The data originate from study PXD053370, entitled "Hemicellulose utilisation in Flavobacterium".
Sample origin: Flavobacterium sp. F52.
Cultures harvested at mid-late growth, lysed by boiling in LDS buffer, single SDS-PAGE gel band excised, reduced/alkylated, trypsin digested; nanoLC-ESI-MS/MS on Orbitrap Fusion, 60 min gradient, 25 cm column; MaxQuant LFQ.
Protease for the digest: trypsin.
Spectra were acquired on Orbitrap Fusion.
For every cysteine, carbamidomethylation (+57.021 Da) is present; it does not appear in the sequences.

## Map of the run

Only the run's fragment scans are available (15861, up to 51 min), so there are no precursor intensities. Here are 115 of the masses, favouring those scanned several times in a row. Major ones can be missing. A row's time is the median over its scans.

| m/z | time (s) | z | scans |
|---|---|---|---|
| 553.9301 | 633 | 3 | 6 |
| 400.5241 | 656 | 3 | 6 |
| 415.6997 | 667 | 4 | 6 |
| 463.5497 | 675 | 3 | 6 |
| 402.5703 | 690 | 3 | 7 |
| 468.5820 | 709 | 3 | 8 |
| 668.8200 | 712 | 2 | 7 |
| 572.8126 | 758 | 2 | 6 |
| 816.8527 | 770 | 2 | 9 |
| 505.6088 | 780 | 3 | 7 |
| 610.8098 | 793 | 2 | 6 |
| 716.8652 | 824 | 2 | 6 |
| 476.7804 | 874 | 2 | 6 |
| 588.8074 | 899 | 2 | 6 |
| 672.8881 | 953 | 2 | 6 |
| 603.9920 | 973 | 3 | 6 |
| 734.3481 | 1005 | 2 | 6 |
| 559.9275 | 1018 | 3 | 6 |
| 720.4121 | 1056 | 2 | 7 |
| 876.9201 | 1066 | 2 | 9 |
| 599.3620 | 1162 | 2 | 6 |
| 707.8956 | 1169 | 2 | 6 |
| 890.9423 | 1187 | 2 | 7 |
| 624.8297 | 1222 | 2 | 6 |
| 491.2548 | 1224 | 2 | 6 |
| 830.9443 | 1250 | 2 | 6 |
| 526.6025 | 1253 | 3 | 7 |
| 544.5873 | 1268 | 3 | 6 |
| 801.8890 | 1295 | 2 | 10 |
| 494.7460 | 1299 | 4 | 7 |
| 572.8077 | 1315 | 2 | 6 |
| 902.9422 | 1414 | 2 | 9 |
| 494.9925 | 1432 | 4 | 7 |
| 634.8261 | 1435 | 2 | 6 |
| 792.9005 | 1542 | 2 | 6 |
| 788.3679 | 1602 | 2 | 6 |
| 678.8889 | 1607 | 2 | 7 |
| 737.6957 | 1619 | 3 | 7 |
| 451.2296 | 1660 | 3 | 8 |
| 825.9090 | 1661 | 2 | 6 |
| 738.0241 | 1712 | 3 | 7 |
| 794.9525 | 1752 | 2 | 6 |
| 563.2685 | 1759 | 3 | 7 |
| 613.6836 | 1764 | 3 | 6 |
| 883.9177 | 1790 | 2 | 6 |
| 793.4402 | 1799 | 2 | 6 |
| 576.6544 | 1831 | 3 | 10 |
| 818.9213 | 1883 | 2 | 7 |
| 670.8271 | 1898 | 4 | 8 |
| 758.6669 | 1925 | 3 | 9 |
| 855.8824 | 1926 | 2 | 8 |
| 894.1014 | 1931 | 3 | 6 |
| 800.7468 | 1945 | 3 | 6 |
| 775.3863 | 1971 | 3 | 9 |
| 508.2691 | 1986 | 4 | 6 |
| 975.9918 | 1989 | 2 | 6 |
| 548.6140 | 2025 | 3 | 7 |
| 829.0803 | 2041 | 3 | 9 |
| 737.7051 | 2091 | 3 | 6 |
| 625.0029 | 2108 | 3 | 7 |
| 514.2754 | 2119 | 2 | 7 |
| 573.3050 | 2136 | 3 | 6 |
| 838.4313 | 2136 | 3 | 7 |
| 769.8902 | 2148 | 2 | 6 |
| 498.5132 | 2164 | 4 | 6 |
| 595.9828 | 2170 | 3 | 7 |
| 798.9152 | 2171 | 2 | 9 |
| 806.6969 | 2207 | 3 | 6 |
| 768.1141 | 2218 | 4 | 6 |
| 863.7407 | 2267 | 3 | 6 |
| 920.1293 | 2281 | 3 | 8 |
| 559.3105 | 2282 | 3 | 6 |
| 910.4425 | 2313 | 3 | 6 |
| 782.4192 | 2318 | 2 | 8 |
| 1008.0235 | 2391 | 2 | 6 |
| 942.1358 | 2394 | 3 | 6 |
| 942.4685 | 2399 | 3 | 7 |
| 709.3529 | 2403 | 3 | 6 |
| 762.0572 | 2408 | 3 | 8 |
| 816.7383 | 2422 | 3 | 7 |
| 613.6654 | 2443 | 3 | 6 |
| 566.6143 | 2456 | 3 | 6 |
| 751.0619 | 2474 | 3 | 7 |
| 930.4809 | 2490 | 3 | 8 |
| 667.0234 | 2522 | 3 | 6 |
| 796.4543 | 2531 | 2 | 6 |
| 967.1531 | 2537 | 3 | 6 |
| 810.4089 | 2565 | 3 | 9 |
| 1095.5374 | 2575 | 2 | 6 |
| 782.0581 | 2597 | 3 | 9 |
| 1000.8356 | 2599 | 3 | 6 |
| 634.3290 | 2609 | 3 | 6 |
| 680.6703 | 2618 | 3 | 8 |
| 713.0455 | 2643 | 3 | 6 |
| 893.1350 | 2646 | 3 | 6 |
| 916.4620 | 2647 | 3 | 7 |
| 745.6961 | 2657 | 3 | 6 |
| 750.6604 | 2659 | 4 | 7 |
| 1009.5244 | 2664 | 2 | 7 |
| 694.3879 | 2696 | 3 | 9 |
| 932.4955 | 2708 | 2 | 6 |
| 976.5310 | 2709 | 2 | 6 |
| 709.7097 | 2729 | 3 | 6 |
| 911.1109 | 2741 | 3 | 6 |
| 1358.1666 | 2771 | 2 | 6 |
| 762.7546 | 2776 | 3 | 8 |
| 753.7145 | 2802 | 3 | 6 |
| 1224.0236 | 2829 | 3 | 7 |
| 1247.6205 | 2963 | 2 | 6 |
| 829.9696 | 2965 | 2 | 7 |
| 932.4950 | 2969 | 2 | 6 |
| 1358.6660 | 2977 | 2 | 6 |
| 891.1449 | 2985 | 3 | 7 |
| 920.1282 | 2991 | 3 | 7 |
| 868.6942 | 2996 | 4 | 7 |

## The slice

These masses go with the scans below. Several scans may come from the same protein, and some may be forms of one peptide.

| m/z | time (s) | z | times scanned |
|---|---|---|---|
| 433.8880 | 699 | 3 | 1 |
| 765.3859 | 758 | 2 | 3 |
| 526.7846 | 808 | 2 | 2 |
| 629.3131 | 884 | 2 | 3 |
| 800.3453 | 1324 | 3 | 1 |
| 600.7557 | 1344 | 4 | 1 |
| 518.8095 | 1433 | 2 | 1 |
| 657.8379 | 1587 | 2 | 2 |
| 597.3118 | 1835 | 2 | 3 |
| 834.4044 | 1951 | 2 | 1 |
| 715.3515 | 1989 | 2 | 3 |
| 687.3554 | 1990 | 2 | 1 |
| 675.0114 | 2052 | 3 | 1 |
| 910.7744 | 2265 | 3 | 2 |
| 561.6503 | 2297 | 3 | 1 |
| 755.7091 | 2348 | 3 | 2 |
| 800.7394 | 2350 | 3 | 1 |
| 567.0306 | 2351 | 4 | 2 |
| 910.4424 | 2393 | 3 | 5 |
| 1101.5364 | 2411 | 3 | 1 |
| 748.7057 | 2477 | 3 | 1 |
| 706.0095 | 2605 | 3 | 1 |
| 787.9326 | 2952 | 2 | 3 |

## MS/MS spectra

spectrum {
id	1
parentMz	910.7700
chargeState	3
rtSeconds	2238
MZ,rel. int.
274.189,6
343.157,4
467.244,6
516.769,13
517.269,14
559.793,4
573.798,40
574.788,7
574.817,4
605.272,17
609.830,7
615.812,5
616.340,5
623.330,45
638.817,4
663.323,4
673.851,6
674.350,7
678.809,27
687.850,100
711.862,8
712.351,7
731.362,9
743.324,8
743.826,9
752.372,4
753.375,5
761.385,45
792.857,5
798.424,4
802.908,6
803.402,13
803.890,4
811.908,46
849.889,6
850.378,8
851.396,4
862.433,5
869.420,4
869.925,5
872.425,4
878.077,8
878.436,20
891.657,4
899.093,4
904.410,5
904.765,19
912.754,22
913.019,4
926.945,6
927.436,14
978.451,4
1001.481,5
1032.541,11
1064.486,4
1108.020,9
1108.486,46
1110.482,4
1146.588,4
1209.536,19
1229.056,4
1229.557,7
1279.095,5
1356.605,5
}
Fragment ions: 274.189 [y_2 +VR], 517.269 [y_4 +NE], 616.340 [y_5 +V], 731.362 [y_6 +D], 878.436 [y_7 +F], 1108.486 [y_9 +N[Deamidated]D], 1209.536 [y_10 +T], 605.272 [y_10^2], 1356.605 [y_11 +F], 678.809 [y_11^2], 743.324 [y_12^2 +E], 792.857 [y_13^2 +V], 849.889 [y_14^2 +N], 862.433 [b_9], 467.244 [b_10^2 +A], 1032.541 [b_11 +V], 516.769 [b_11^2], 1146.588 [b_12 +N], 573.798 [b_12^2], 623.330 [b_13^2 +V], 687.850 [b_14^2 +E], 761.385 [b_15^2 +F], 811.908 [b_16^2 +T], 869.420 [b_17^2 +N[Deamidated]], 926.945 [b_18^2 +D], 1229.056 [b_23^2], 752.372 [b_15-18^2], 802.908 [b_16-18^2], 803.402 [b_16-17^2], 904.765 [prec-18^3], 343.157 [internal-NVE], 743.826 [y_12^2 iso1], 869.925 [b_17^2 iso1], 1229.557 [b_23^2 iso1]
Sequence: VPVVGGHSEAVNVEFTN[Deamidated]DFDVNEVR, 0.98

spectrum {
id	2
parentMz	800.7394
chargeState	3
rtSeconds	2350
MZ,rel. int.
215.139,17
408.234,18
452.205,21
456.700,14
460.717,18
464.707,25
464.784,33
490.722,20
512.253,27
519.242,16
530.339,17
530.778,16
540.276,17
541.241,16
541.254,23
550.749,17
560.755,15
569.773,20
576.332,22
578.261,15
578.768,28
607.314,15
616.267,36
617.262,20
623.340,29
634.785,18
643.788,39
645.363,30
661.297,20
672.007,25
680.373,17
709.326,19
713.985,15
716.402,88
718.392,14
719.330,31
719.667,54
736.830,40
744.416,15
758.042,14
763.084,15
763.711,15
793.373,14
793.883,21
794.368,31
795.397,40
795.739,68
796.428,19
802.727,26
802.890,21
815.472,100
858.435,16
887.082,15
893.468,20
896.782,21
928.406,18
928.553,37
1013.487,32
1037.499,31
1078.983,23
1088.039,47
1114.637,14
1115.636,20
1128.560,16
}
Fragment ions: 530.339 [y_4], 645.363 [y_5 +D], 716.402 [y_6 +A], 815.472 [y_7 +V], 408.234 [y_7^2], 928.553 [y_8 +I], 464.784 [y_8^2], 1114.637 [y_9 +W], 623.340 [y_10^2 +M], 616.267 [b_5], 928.406 [b_8 +PNT], 464.707 [b_8^2], 643.788 [b_11^2 +LNM], 736.830 [b_12^2 +W], 793.373 [b_13^2 +I], 634.785 [b_11-18^2], 540.276 [internal-PNTLN]
Sequence: RDESQPNTLNMWIVADNLRK, 0.99

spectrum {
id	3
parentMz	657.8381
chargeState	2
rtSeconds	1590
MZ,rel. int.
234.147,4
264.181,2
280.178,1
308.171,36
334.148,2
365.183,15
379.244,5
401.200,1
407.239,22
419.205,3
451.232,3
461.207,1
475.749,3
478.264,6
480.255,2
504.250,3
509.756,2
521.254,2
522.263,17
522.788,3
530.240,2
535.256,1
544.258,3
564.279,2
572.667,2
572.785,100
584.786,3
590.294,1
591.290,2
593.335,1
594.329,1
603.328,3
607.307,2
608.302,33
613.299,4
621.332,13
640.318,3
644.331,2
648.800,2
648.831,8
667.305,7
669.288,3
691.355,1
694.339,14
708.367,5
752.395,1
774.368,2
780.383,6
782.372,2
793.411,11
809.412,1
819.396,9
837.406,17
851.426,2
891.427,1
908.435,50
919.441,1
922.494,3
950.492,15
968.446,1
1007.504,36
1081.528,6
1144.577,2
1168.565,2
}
Fragment ions: 234.147 [y_2 +SK], 365.183 [y_3 +M], 478.264 [y_4 +I], 607.307 [y_5 +E], 694.339 [y_6 +S], 793.411 [y_7 +V], 908.435 [y_8 +D], 1007.504 [y_9 +V], 504.250 [y_9^2], 1144.577 [y_10 +H], 572.785 [y_10^2], 608.302 [y_11^2 +A], 308.171 [b_3 +VAH], 407.239 [b_4 +V], 522.263 [b_5 +D], 621.332 [b_6 +V], 708.367 [b_7 +S], 837.406 [b_8 +E], 419.205 [b_8^2], 950.492 [b_9 +I], 475.749 [b_9^2], 1081.528 [b_10 +M], 1168.565 [b_11 +S], 584.786 [b_11^2], 564.279 [y_10-17^2], 603.328 [b_6-18], 819.396 [b_8-18], 280.178 [a_3], 379.244 [a_4], 593.335 [a_6], 809.412 [a_8], 922.494 [a_9], 648.831 [prec-18^2], 401.200 [internal-VDVS], 461.207 [internal-SEIM]
Sequence: VAHVDVSEIMSK, 0.99

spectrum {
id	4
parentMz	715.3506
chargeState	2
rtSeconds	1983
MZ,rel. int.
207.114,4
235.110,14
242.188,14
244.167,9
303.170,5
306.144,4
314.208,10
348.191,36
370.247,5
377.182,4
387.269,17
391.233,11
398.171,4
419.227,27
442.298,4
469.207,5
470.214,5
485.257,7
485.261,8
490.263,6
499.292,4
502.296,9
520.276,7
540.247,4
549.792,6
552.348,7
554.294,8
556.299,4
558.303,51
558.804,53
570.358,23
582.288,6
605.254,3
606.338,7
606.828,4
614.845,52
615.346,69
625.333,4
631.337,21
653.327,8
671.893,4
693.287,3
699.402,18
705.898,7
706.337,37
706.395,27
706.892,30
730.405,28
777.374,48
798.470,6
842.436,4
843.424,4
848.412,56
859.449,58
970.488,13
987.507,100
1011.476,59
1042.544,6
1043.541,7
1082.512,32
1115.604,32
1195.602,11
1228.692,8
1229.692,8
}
Fragment ions: 244.167 [y_2 +PK], 391.233 [y_3 +F], 520.276 [y_4 +E], 706.337 [y_6 +GE], 777.374 [y_7 +A], 848.412 [y_8 +A], 1011.476 [y_9 +Y], 1082.512 [y_10 +A], 1195.602 [y_11 +L], 235.110 [b_2 +YA], 348.191 [b_3 +L], 419.227 [b_4 +A], 582.288 [b_5 +Y], 653.327 [b_6 +A], 207.114 [a_2], 554.294 [a_5], 625.333 [a_6], 306.144 [internal-AYA], 377.182 [internal-AYAA]
Sequence: YALAYAAGEEFPK, 0.99

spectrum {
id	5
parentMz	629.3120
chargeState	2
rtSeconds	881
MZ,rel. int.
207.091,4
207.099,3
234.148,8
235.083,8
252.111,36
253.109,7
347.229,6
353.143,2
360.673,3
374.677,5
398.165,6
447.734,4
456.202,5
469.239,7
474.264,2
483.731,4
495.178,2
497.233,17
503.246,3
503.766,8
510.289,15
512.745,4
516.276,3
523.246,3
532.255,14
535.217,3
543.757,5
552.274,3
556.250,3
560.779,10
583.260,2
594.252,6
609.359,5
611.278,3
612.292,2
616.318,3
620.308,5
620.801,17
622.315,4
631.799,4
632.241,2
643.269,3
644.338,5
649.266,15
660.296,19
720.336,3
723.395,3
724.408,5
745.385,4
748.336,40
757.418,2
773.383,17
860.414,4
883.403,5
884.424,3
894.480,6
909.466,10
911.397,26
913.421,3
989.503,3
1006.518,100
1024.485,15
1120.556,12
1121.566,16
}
Fragment ions: 234.148 [y_2 +SK], 347.229 [y_3 +I], 510.289 [y_4 +Y], 609.359 [y_5 +V], 723.395 [y_6 +N], 909.466 [y_8 +GE], 1006.518 [y_9 +P], 503.766 [y_9^2], 1120.556 [y_10 +N], 560.779 [y_10^2], 252.111 [b_2 +HN], 535.217 [b_5 +PGE], 649.266 [b_6 +N], 748.336 [b_7 +V], 374.677 [b_7^2], 911.397 [b_8 +Y], 456.202 [b_8^2], 1024.485 [b_9 +I], 512.745 [b_9^2], 989.503 [y_9-17], 552.274 [y_10-17^2], 235.083 [b_2-17], 632.241 [b_6-17], 720.336 [a_7], 883.403 [a_8], 620.308 [prec-18^2], 620.801 [prec-17^2], 398.165 [internal-NPGE], 497.233 [internal-PGENV], 660.296 [internal-PGENVY], 1121.566 [y_10 iso1]
Sequence: HNPGENVYISK, 0.99

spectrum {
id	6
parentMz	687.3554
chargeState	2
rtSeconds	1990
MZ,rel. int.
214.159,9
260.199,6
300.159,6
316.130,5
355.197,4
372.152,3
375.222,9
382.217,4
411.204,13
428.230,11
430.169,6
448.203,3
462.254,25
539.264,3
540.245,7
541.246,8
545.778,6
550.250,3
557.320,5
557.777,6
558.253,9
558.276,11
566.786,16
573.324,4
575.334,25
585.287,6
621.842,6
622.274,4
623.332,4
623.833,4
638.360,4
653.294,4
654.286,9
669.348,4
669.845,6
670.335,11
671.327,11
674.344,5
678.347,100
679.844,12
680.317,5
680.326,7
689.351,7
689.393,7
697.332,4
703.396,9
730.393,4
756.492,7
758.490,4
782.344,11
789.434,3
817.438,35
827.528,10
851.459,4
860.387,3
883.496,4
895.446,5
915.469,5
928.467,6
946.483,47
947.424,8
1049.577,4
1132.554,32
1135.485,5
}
Fragment ions: 260.199 [y_2 +LK], 375.222 [y_3 +D], 462.254 [y_4 +S], 575.334 [y_5 +I], 703.396 [y_6 +Q], 817.438 [y_7 +N], 946.483 [y_8 +E], 1132.554 [y_9 +W], 566.786 [y_9^2], 623.332 [y_10^2 +L], 428.230 [b_3 +QLW], 671.327 [b_5 +EN], 557.320 [y_5-18], 928.467 [y_8-18], 557.777 [y_9-18^2], 558.276 [y_9-17^2], 411.204 [b_3-17], 539.264 [b_4-18], 540.245 [b_4-17], 653.294 [b_5-18], 654.286 [b_5-17], 782.344 [b_6-17], 895.446 [b_7-17], 678.347 [prec-18^2], 316.130 [internal-WE], 372.152 [internal-ENQ], 430.169 [internal-WEN], 623.833 [y_10^2 iso1]
Sequence: QLWENQISDLK, 0.99

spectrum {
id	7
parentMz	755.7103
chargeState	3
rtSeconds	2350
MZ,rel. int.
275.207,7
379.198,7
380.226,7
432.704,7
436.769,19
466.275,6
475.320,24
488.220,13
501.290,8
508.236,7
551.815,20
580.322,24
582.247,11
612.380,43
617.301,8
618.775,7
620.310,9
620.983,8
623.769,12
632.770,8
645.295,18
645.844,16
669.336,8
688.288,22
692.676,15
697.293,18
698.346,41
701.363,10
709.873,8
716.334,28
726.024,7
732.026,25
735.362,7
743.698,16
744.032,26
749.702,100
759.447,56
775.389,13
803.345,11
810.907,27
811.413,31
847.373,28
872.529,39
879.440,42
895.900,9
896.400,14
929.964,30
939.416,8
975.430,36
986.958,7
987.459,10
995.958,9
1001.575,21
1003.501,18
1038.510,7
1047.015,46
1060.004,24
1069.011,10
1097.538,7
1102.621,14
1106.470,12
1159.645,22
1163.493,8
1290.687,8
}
Fragment ions: 275.207 [y_2 +KK], 475.320 [y_4 +SL], 612.380 [y_5 +H], 759.447 [y_6 +F], 380.226 [y_6^2], 872.529 [y_7 +I], 436.769 [y_7^2], 1001.575 [y_8 +E], 501.290 [y_8^2], 1102.621 [y_9 +T], 551.815 [y_9^2], 1159.645 [y_10 +G], 580.322 [y_10^2], 1290.687 [y_11 +M], 645.844 [y_11^2], 709.873 [y_12^2 +Q], 775.389 [y_13^2 +M], 810.907 [y_14^2 +A], 879.440 [y_15^2 +H], 929.964 [y_16^2 +T], 1003.501 [y_17^2 +F], 669.336 [y_17^3], 1047.015 [y_18^2 +S], 698.346 [y_18^3], 1097.538 [y_19^2 +T], 732.026 [y_19^3], 508.236 [b_5], 645.295 [b_6 +H], 716.334 [b_7 +A], 847.373 [b_8 +M], 975.430 [b_9 +Q], 488.220 [b_9^2], 1106.470 [b_10 +M], 1163.493 [b_11 +G], 582.247 [b_11^2], 632.770 [b_12^2 +T], 697.293 [b_13^2 +E], 895.900 [b_16^2 +IFH], 939.416 [b_17^2 +S], 995.958 [b_18^2 +L], 1060.004 [b_19^2 +K], 701.363 [y_12-17^2], 1038.510 [y_18-17^2], 623.769 [b_12-18^2], 688.288 [b_13-18^2], 986.958 [b_18-18^2], 617.301 [a_6], 749.702 [prec-18^3], 466.275 [internal-HSLK], 811.413 [y_14^2 iso1], 896.400 [b_16^2 iso1], 987.459 [b_18-18^2 iso1]
Sequence: ATSFTHAMQMGTEIFHSLKK, 0.99

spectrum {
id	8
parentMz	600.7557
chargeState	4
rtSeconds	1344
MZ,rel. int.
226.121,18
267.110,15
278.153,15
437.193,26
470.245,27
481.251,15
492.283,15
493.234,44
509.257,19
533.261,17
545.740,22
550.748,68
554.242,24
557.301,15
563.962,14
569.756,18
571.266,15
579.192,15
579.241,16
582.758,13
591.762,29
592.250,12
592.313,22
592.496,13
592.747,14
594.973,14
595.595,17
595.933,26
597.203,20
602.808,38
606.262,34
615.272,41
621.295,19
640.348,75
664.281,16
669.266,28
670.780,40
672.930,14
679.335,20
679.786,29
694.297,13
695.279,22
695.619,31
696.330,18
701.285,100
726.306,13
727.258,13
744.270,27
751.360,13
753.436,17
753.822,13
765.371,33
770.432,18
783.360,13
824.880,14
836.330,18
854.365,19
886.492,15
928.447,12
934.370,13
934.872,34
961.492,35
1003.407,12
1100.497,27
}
Fragment ions: 278.153 [y_2 +MK], 765.371 [y_6], 928.447 [y_7 +Y], 493.234 [y_8^2 +G], 1100.497 [y_9 +N[Deamidated]], 550.748 [y_9^2], 615.272 [y_10^2 +E], 679.786 [y_11^2 +E], 854.365 [y_14^2 +DSF], 934.370 [y_15^2 +C], 701.285 [y_17^3 +PH], 606.262 [y_10-18^2], 670.780 [y_11-18^2], 597.203 [internal-PHCDS], 744.270 [internal-PHCDSF]
Sequence: NAIPHCDSFEEN[Deamidated]GYTKEEMK, 0.99

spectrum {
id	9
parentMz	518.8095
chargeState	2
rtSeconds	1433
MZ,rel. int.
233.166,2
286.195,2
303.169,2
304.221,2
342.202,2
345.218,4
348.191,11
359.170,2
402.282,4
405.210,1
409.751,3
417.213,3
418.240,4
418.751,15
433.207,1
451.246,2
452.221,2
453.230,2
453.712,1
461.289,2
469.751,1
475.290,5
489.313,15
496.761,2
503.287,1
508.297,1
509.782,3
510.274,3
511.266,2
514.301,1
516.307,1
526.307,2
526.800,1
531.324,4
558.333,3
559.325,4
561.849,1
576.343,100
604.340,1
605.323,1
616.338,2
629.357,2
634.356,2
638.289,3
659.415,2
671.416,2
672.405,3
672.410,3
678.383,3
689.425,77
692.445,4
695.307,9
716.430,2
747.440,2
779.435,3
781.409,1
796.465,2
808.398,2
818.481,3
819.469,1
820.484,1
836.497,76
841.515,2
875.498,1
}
Fragment ions: 402.282 [y_3 +VKR], 489.313 [y_4 +S], 576.343 [y_5 +S], 689.425 [y_6 +L], 345.218 [y_6^2], 836.497 [y_7 +F], 418.751 [y_7^2], 475.290 [y_8^2 +L], 348.191 [b_3 +SLF], 558.333 [y_5-18], 559.325 [y_5-17], 671.416 [y_6-18], 672.405 [y_6-17], 818.481 [y_7-18], 819.469 [y_7-17], 409.751 [y_7-18^2]
Sequence: SLFLSSVKR, 0.99

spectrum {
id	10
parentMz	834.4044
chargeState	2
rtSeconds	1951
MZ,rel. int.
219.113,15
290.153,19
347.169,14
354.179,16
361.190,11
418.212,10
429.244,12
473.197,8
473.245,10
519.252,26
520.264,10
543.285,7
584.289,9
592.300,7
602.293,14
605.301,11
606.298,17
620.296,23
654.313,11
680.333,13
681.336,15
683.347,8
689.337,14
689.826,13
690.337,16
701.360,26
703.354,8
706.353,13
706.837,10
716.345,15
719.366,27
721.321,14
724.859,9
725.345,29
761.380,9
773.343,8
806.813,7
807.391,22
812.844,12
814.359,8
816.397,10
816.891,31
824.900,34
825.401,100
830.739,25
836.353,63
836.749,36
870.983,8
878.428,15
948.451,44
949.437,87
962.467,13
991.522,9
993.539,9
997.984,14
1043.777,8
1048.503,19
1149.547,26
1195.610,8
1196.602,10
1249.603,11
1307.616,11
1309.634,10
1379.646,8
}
Fragment ions: 606.298 [y_5], 721.321 [y_6 +N[Deamidated]], 836.353 [y_7 +D], 949.437 [y_8 +I], 1048.503 [y_9 +V], 654.313 [y_12^2 +GTT], 689.826 [y_13^2 +A], 725.345 [y_14^2 +A], 219.113 [b_2 +FA], 290.153 [b_3 +A], 361.190 [b_4 +A], 418.212 [b_5 +G], 519.252 [b_6 +T], 620.296 [b_7 +T], 719.366 [b_8 +V], 1149.547 [b_12], 1307.616 [b_14 +SA], 716.345 [y_14-18^2], 602.293 [b_7-18], 701.360 [b_8-18], 825.401 [prec-18^2]
Sequence: FAAAGTTVIDN[Deamidated]SSAWR, 0.99

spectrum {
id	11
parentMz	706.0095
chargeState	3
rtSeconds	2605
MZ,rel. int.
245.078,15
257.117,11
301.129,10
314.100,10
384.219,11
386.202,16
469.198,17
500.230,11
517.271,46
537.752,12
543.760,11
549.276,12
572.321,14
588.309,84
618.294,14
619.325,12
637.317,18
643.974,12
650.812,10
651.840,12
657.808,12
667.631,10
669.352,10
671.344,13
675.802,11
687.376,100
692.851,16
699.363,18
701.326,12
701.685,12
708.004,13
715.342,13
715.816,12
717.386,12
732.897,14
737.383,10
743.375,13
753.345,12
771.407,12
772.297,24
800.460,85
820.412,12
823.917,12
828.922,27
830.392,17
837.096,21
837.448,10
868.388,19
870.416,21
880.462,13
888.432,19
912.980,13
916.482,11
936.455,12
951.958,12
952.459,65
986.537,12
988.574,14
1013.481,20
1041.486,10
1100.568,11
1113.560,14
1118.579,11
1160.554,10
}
Fragment ions: 517.271 [y_4], 588.309 [y_5 +A], 687.376 [y_6 +V], 800.460 [y_7 +I], 986.537 [y_8 +W], 828.922 [y_14^2], 245.078 [b_2 +DE], 820.412 [y_14-17^2], 314.100 [b_3-18]
Sequence: DESQPNTLNMWIVADNLR, 0.90

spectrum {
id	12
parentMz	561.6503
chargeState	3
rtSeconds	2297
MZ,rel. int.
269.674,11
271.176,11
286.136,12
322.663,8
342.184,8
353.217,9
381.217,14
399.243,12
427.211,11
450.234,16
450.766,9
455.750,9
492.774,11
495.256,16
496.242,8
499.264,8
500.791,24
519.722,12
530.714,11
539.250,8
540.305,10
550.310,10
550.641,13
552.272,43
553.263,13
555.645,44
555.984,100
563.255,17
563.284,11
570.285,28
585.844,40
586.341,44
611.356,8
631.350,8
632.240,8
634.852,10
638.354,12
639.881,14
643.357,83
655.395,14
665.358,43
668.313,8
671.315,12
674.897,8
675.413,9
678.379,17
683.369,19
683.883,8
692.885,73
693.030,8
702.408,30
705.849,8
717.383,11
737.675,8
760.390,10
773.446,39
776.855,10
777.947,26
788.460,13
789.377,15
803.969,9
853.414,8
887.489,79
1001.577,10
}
Fragment ions: 702.408 [y_6], 773.446 [y_7 +A], 887.489 [y_8 +N], 500.791 [y_9^2 +L], 585.844 [y_11^2 +GI], 643.357 [y_12^2 +D], 692.885 [y_13^2 +V], 777.947 [y_15^2 +GI], 570.285 [b_6], 683.369 [b_7 +I], 683.883 [y_13-18^2], 381.217 [b_4-17], 495.256 [b_5-18], 496.242 [b_5-17], 552.272 [b_6-18], 553.263 [b_6-17], 665.358 [b_7-18], 271.176 [a_3], 555.645 [prec-18^3], 286.136 [internal-DGI], 586.341 [y_11^2 iso1]
Sequence: QGIVDGILNAGEQLKK, 0.99

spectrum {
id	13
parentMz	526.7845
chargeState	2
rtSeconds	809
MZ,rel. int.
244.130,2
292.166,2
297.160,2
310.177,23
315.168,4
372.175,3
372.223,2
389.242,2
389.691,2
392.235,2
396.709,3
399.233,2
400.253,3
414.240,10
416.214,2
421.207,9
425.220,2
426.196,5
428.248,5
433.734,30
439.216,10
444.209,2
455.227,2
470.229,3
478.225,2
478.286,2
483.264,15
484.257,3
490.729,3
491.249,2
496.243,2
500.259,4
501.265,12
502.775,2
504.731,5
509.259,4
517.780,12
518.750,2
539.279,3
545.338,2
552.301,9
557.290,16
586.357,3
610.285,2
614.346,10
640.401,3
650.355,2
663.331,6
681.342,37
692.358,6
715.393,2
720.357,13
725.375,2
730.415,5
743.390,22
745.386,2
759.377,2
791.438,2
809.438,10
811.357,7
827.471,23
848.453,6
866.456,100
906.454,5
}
Fragment ions: 310.177 [y_2 +YK], 439.216 [y_3 +E], 552.301 [y_4 +I], 681.342 [y_5 +E], 809.438 [y_6 +K], 866.456 [y_7 +G], 433.734 [y_7^2], 483.264 [y_8^2 +V], 244.130 [b_3 +SVG], 372.223 [b_4 +K], 501.265 [b_5 +E], 614.346 [b_6 +I], 743.390 [b_7 +E], 906.454 [b_8 +Y], 292.166 [y_2-18], 421.207 [y_3-18], 663.331 [y_5-18], 396.709 [y_6-17^2], 848.453 [y_7-18], 425.220 [y_7-17^2], 725.375 [b_7-18], 586.357 [a_6], 715.393 [a_7], 517.780 [prec-18^2], 372.175 [internal-EIE], 428.248 [internal-GKEI]
Sequence: SVGKEIEYK, 0.99

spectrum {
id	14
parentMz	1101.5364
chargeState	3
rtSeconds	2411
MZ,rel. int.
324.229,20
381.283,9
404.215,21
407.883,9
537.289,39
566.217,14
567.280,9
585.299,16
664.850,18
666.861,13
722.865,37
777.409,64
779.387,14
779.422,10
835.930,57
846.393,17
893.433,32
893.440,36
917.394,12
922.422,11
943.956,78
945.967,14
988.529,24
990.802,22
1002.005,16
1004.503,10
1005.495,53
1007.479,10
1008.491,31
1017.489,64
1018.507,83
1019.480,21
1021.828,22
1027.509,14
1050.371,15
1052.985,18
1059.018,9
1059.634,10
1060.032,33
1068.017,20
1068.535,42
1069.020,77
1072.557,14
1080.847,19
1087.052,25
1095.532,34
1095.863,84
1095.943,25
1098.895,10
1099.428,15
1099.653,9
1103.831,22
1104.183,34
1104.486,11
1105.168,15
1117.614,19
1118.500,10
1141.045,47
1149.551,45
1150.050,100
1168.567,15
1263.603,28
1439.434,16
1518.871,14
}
Fragment ions: 404.215 [y_4], 567.280 [y_5 +Y], 777.409 [y_7 +PL], 1005.495 [y_9 +PM], 1168.567 [y_10 +Y], 664.850 [b_12^2], 779.387 [b_14^2 +DN], 835.930 [b_15^2 +L], 893.440 [b_16^2 +D], 943.956 [b_17^2 +T], 1017.489 [b_18^2 +F], 1068.017 [b_19^2 +T], 1149.551 [b_20^2 +Y], 1263.603 [b_22^2 +PM], 1008.491 [b_18-18^2], 1059.018 [b_19-18^2], 1141.045 [b_20-17^2], 1095.532 [prec-18^3], 1095.863 [prec-17^3], 1150.050 [b_20^2 iso1]
Sequence: EILHHTDGVVVQDNLDTFTYPMPLYAEGK, 0.90

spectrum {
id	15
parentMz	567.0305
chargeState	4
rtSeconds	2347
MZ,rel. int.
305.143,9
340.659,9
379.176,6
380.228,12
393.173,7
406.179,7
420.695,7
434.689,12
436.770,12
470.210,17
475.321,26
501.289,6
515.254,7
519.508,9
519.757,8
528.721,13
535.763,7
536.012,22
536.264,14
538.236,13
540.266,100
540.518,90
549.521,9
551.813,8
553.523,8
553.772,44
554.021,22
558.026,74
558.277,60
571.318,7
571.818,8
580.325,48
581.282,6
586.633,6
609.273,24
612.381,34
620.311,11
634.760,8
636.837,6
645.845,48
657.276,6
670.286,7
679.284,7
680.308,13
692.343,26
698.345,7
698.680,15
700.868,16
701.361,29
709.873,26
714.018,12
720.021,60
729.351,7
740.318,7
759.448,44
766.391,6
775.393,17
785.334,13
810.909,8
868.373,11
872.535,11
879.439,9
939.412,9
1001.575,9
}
Same neutral mass as scan 7, at another charge and at about the same time. The peaks in common include scan 7's y_9^2, y_10^2, y_11^2, y_12^2, y_13^2, y_14^2, y_15^2 and y_18^3.
Fragment ions: 475.321 [y_4], 612.381 [y_5 +H], 759.448 [y_6 +F], 380.228 [y_6^2], 872.535 [y_7 +I], 436.770 [y_7^2], 1001.575 [y_8 +E], 501.289 [y_8^2], 551.813 [y_9^2 +T], 580.325 [y_10^2 +G], 645.845 [y_11^2 +M], 709.873 [y_12^2 +Q], 775.393 [y_13^2 +M], 810.909 [y_14^2 +A], 879.439 [y_15^2 +H], 586.633 [y_15^3], 620.311 [y_16^3 +T], 698.345 [y_18^3 +SF], 939.412 [b_17^2], 571.318 [y_10-18^2], 636.837 [y_11-18^2], 700.868 [y_12-18^2], 701.361 [y_12-17^2], 766.391 [y_13-18^2], 571.818 [y_10-18^2 iso1], 698.680 [y_18^3 iso1]
Sequence: ATSFTHAMQMGTEIFHSLKK, 0.99

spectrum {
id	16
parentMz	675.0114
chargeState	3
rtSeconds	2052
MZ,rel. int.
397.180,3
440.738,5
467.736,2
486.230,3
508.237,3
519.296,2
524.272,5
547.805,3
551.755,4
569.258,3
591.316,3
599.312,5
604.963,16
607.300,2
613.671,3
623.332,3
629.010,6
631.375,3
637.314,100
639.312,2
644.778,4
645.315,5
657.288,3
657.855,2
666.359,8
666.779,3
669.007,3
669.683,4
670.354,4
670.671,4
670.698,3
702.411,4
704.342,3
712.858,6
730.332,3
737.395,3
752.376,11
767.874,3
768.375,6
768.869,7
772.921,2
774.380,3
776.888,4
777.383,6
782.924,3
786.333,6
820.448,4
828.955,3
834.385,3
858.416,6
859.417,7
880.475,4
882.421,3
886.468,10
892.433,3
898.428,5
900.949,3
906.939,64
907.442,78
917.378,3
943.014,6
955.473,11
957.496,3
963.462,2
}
Fragment ions: 524.272 [y_4], 623.332 [y_5 +V], 752.376 [y_6 +E], 880.475 [y_7 +K], 440.738 [y_7^2], 712.858 [y_13^2], 776.888 [y_14^2 +Q], 858.416 [y_15^2 +Y], 906.939 [y_16^2 +P], 604.963 [y_16^3], 955.473 [y_17^2 +P], 637.314 [y_17^3], 599.312 [b_5], 704.342 [y_13-17^2], 767.874 [y_14-18^2], 768.375 [y_14-17^2], 898.428 [y_16-17^2], 639.312 [b_6-17], 669.007 [prec-18^3], 486.230 [internal-PPYQ], 777.383 [y_14^2 iso1], 907.442 [y_16^2 iso1]
Sequence: LPPYQGGGEMIKEVTFEK, 0.99

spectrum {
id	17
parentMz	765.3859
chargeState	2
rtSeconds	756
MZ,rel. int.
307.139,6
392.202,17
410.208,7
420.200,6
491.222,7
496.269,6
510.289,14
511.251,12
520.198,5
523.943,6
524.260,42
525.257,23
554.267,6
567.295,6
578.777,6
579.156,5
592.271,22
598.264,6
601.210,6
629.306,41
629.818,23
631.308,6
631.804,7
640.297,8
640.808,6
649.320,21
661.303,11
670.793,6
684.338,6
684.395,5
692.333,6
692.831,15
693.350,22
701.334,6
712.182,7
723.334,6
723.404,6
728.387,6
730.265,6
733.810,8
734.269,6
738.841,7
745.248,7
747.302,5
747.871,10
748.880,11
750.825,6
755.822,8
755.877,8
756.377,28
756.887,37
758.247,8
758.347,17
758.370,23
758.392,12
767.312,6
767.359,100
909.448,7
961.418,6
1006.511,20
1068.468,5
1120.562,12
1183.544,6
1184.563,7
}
Relative to scan 5, this peptide measures about 272.15 Da heavier. Shared peaks include scan 5's y_4, y_6, y_8, y_9 and y_10. Shifted by that mass, divided by the ion's charge: that scan's b_2 to 524.260 (b_5 here), b_8 to 1183.544 (b_11 here), b_8^2 to 592.271 (b_11^2 here).
Fragment ions: 510.289 [y_4], 723.404 [y_6 +NV], 909.448 [y_8 +GE], 1006.511 [y_9 +P], 1120.562 [y_10 +N], 629.306 [y_11^2 +H], 693.350 [y_12^2 +K], 410.208 [b_4], 524.260 [b_5 +N], 1183.544 [b_11], 592.271 [b_11^2], 692.333 [b_13^2 +IS], 392.202 [b_4-18], 661.303 [b_7-17], 640.297 [b_12-17^2], 756.377 [prec-18^2], 756.887 [prec-17^2]
Sequence: GSKHNPGENVYISK, 0.99

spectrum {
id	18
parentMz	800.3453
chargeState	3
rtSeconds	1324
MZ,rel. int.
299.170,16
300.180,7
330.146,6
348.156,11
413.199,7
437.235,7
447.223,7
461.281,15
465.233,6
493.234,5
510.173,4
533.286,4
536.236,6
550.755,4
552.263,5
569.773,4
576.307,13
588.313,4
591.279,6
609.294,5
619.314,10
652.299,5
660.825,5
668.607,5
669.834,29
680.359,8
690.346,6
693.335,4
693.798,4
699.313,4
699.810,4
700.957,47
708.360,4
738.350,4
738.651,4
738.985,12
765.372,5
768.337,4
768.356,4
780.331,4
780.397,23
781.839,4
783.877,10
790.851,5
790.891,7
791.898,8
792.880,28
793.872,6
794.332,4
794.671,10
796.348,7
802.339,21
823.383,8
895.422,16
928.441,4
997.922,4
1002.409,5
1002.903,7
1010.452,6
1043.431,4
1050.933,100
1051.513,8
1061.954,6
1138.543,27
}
Compared with scan 8, the neutral mass is about 0.98 Da lighter. The peaks in common include that scan's y_6, y_7 and y_8^2. Moved by the same mass, divided by the ion's charge: that scan's y_17^3 to 700.957.
Fragment ions: 536.236 [y_4], 765.372 [y_6 +TK], 928.441 [y_7 +Y], 493.234 [y_8^2 +G], 796.348 [y_13^2], 1002.409 [y_16^2 +HCD], 1050.933 [y_17^2 +P], 700.957 [y_17^3], 738.651 [y_18^3 +I], 299.170 [b_3 +NAI], 533.286 [b_5 +PH], 794.671 [prec-17^3], 510.173 [internal-PHCD], 1002.903 [y_16^2 iso1]
Sequence: NAIPHCDSFEENGYTKEEMK, 0.90

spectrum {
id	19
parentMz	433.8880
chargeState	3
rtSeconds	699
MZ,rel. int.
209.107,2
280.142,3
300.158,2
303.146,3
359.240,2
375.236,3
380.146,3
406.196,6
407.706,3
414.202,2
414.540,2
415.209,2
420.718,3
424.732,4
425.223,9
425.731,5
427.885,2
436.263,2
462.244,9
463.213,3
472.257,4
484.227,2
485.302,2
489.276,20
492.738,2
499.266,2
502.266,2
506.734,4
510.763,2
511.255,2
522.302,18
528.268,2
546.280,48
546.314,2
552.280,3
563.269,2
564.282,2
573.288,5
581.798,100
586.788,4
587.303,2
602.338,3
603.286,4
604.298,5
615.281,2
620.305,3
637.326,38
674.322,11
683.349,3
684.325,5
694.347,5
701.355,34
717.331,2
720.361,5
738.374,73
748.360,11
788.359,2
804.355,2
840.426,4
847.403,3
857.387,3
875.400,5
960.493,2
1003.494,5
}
Fragment ions: 375.236 [y_3 +SIR], 489.276 [y_4 +N], 604.298 [y_5 +D], 701.355 [y_6 +P], 510.763 [y_8^2 +YR], 546.280 [y_9^2 +A], 581.798 [y_10^2 +A], 209.107 [b_2 +HA], 280.142 [b_3 +A], 300.158 [b_5^2 +YR], 406.196 [b_7^2 +PD], 463.213 [b_8^2 +N], 506.734 [b_9^2 +S], 563.269 [b_10^2 +I], 472.257 [y_4-17], 683.349 [y_6-18], 684.325 [y_6-17], 840.426 [y_7-17], 420.718 [y_7-17^2], 1003.494 [y_8-17], 573.288 [y_10-17^2], 427.885 [prec-18^3], 462.244 [internal-AAYR]
Sequence: HAAYRPDNSIR, 0.99

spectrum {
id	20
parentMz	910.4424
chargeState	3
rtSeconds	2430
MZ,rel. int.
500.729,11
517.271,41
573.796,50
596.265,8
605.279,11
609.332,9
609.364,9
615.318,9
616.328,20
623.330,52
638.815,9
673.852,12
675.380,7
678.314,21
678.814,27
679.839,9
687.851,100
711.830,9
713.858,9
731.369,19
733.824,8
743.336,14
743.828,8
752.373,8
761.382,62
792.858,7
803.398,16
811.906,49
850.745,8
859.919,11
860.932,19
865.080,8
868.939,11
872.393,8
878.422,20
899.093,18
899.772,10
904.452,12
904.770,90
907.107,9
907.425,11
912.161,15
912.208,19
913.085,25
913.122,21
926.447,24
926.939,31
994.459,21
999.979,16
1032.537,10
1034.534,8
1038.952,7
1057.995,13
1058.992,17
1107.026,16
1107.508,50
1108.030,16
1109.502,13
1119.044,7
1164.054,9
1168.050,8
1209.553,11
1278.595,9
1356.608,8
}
Relative to scan 1, this peptide measures about 0.98 Da lighter. Shared peaks include that scan's b_12^2, b_13^2, b_14^2, b_15^2, b_16^2, y_4, y_6 and y_7. Shifted by that mass, divided by the ion's charge: that scan's b_17^2 to 868.939, b_18^2 to 926.447, y_9 to 1107.508, y_11^2 to 678.314.
Fragment ions: 517.271 [y_4], 731.369 [y_6 +DV], 878.422 [y_7 +F], 1107.508 [y_9 +ND], 678.314 [y_11^2 +FT], 1168.050 [y_21^2], 1032.537 [b_11], 573.796 [b_12^2 +N], 623.330 [b_13^2 +V], 687.851 [b_14^2 +E], 761.382 [b_15^2 +F], 811.906 [b_16^2 +T], 868.939 [b_17^2 +N], 926.447 [b_18^2 +D], 999.979 [b_19^2 +F], 1107.026 [b_21^2 +DV], 1164.054 [b_22^2 +N], 596.265 [y_10-17^2], 733.824 [y_12-18^2], 752.373 [b_15-18^2], 803.398 [b_16-17^2], 859.919 [b_17-18^2], 904.452 [prec-18^3], 904.770 [prec-17^3], 678.814 [y_11^2 iso1]
Sequence: VPVVGGHSEAVNVEFTNDFDVNEVR, 0.98

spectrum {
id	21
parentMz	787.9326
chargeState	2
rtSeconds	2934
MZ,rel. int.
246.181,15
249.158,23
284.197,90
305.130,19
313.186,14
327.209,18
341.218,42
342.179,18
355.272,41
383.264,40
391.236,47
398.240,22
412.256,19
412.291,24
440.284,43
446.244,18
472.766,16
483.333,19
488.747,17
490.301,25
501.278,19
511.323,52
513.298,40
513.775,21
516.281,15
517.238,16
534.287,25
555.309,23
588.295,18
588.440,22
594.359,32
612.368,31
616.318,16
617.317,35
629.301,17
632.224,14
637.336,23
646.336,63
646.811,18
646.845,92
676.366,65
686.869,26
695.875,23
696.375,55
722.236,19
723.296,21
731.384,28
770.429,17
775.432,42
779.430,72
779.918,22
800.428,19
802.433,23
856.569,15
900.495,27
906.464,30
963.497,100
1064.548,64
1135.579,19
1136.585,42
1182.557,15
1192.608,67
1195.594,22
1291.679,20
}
Fragment ions: 391.236 [y_3 +MLK], 490.301 [y_4 +V], 676.366 [y_6 +GE], 775.432 [y_7 +V], 906.464 [y_8 +M], 963.497 [y_9 +G], 1064.548 [y_10 +T], 1135.579 [y_11 +A], 1192.608 [y_12 +G], 1291.679 [y_13 +V], 646.336 [y_13^2], 695.875 [y_14^2 +V], 731.384 [y_15^2 +A], 284.197 [b_3 +IAV], 383.264 [b_4 +V], 440.284 [b_5 +G], 511.323 [b_6 +A], 612.368 [b_7 +T], 800.428 [b_9 +GM], 588.295 [y_12-17^2], 637.336 [y_13-18^2], 686.869 [y_14-18^2], 594.359 [b_7-18], 412.291 [a_5], 779.430 [prec-17^2]
Sequence: IAVVGATGMVGEVMLK, 0.99

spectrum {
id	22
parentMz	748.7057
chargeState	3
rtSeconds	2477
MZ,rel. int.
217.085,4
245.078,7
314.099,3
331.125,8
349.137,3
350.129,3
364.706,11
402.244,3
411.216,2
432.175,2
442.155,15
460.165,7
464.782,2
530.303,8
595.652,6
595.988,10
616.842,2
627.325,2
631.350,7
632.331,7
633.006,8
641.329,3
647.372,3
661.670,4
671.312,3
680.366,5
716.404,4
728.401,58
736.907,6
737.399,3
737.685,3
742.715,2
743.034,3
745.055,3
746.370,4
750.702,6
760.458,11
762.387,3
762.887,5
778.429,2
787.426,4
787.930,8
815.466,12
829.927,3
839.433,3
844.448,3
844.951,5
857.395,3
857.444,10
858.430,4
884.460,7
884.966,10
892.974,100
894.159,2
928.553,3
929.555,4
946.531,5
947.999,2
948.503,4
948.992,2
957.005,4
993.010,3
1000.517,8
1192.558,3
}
Relative to scan 11, the neutral mass is about 128.09 Da heavier. Shared peaks include scan 11's b_2. Moved by the same mass, divided by the ion's charge: that scan's y_5 to 716.404 (y_6 here), y_6 to 815.466 (y_7 here), y_7 to 928.553 (y_8 here), y_14^2 to 892.974 (y_15^2 here).
Fragment ions: 716.404 [y_6], 815.466 [y_7 +V], 928.553 [y_8 +I], 464.782 [y_8^2], 680.366 [y_11^2 +NMW], 736.907 [y_12^2 +L], 787.426 [y_13^2 +T], 844.448 [y_14^2 +N], 892.974 [y_15^2 +P], 957.005 [y_16^2 +Q], 1000.517 [y_17^2 +S], 245.078 [b_2 +DE], 460.165 [b_4 +SQ], 778.429 [y_13-18^2], 884.460 [y_15-17^2], 947.999 [y_16-18^2], 948.503 [y_16-17^2], 314.099 [b_3-18], 442.155 [b_4-18], 217.085 [a_2], 743.034 [prec-17^3], 671.312 [internal-PNTLNM], 787.930 [y_13^2 iso1], 844.951 [y_14^2 iso1], 884.966 [y_15-17^2 iso1]
Sequence: DESQPNTLNMWIVADNLRK, 0.99

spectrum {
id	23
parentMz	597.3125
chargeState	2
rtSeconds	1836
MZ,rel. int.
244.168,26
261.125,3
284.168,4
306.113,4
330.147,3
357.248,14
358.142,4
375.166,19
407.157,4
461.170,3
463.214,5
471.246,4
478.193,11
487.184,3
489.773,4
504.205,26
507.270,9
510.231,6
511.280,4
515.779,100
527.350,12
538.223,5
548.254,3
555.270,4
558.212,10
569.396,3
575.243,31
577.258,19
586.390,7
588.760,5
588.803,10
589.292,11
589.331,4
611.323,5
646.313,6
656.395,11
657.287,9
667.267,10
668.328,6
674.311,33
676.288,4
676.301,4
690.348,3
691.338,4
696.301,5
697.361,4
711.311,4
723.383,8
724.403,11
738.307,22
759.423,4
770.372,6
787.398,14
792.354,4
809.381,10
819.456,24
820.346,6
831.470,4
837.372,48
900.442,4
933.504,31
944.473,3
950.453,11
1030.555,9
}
Fragment ions: 244.168 [y_2 +PK], 357.248 [y_3 +I], 527.350 [y_5 +AV], 656.395 [y_6 +E], 819.456 [y_7 +Y], 933.504 [y_8 +N], 1030.555 [y_9 +P], 515.779 [y_9^2], 261.125 [b_2 +YP], 375.166 [b_3 +N], 538.223 [b_4 +Y], 667.267 [b_5 +E], 738.307 [b_6 +A], 837.372 [b_7 +V], 950.453 [b_8 +I], 507.270 [y_9-17^2], 358.142 [b_3-17], 820.346 [b_7-17], 510.231 [a_4], 809.381 [a_7], 588.803 [prec-17^2], 407.157 [internal-NYE], 463.214 [internal-YEAV], 478.193 [internal-NYEA], 504.205 [internal-PNYE], 575.243 [internal-PNYEA], 674.311 [internal-PNYEAV]
Sequence: YPNYEAVIPK, 0.99

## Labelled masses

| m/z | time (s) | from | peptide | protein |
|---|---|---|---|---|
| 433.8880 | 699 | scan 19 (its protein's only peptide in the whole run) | HAAYRPDNSIR | Phosphate-selective porin (A0ABY0LKK9) (rests on one peptide) |
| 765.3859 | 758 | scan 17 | GSKHNPGENVYISK | rpmA |
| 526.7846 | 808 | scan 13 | SVGKEIEYK | asd |
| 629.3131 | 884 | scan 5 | HNPGENVYISK | rpmA |
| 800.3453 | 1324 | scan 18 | NAIPHCDSFEENGYTKEEMK | asd |
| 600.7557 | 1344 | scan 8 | NAIPHCDSFEEN[Deamidated]GYTKEEMK | asd |
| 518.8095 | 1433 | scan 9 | SLFLSSVKR | dnaN |
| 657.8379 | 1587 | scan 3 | VAHVDVSEIMSK | Periplasmic chaperone for outer membrane proteins Skp (A0ABY0M591) |
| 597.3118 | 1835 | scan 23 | YPNYEAVIPK | dnaN |
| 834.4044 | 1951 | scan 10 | FAAAGTTVIDN[Deamidated]SSAWR | asd |
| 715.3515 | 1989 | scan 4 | YALAYAAGEEFPK | dnaN |
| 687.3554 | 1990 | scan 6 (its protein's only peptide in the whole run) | QLWENQISDLK | START-like domain-containing protein (A0A1G5JFG8) (rests on one peptide) |
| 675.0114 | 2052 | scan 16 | LPPYQGGGEMIKEVTFEK | Cysteine desulfurase (A0A444W2Z8) |
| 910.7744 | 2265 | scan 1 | VPVVGGHSEAVNVEFTN[Deamidated]DFDVNEVR | asd |
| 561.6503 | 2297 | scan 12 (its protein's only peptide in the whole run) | QGIVDGILNAGEQLKK | TLP18.3, Psb32 and MOLO-1 founding protein of phosphatase (A0ABY0M492) (rests on one peptide) |
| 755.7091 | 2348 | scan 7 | ATSFTHAMQMGTEIFHSLKK | - |
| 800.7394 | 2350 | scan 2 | RDESQPNTLNMWIVADNLRK | asd |
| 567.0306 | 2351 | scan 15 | ATSFTHAMQMGTEIFHSLKK | - |
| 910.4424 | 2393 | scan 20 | VPVVGGHSEAVNVEFTNDFDVNEVR | asd |
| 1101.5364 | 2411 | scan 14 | EILHHTDGVVVQDNLDTFTYPMPLYAEGK | asd |
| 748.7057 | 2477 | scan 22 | DESQPNTLNMWIVADNLRK | asd |
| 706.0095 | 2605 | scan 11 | DESQPNTLNMWIVADNLR | asd |
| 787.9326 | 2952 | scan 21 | IAVVGATGMVGEVMLK | asd |

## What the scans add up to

- Scans 1, 2, 8, 10, 11, 13, 14, 18, 20, 21 and 22: 9 peptides of Aspartate-semialdehyde dehydrogenase (asd, A0AAC9D0H7, Flavobacterium anhuiense). These scans cover residues 3-18, 38-46, 82-97, 186-205, 228-281 and 291-310 of its 329 residues.
- Scans 4, 9 and 23: 3 peptides of Beta sliding clamp (dnaN, A0A1G5IXQ5, Flavobacterium anhuiense). These scans cover residues 105-117, 240-249 and 260-268 of its 372 residues.
- Scans 5 and 17: 2 peptides of Large ribosomal subunit protein bL27 (rpmA, A0A1G5ART0, Flavobacterium anhuiense). These scans cover residues 42-55 of its 86 residues.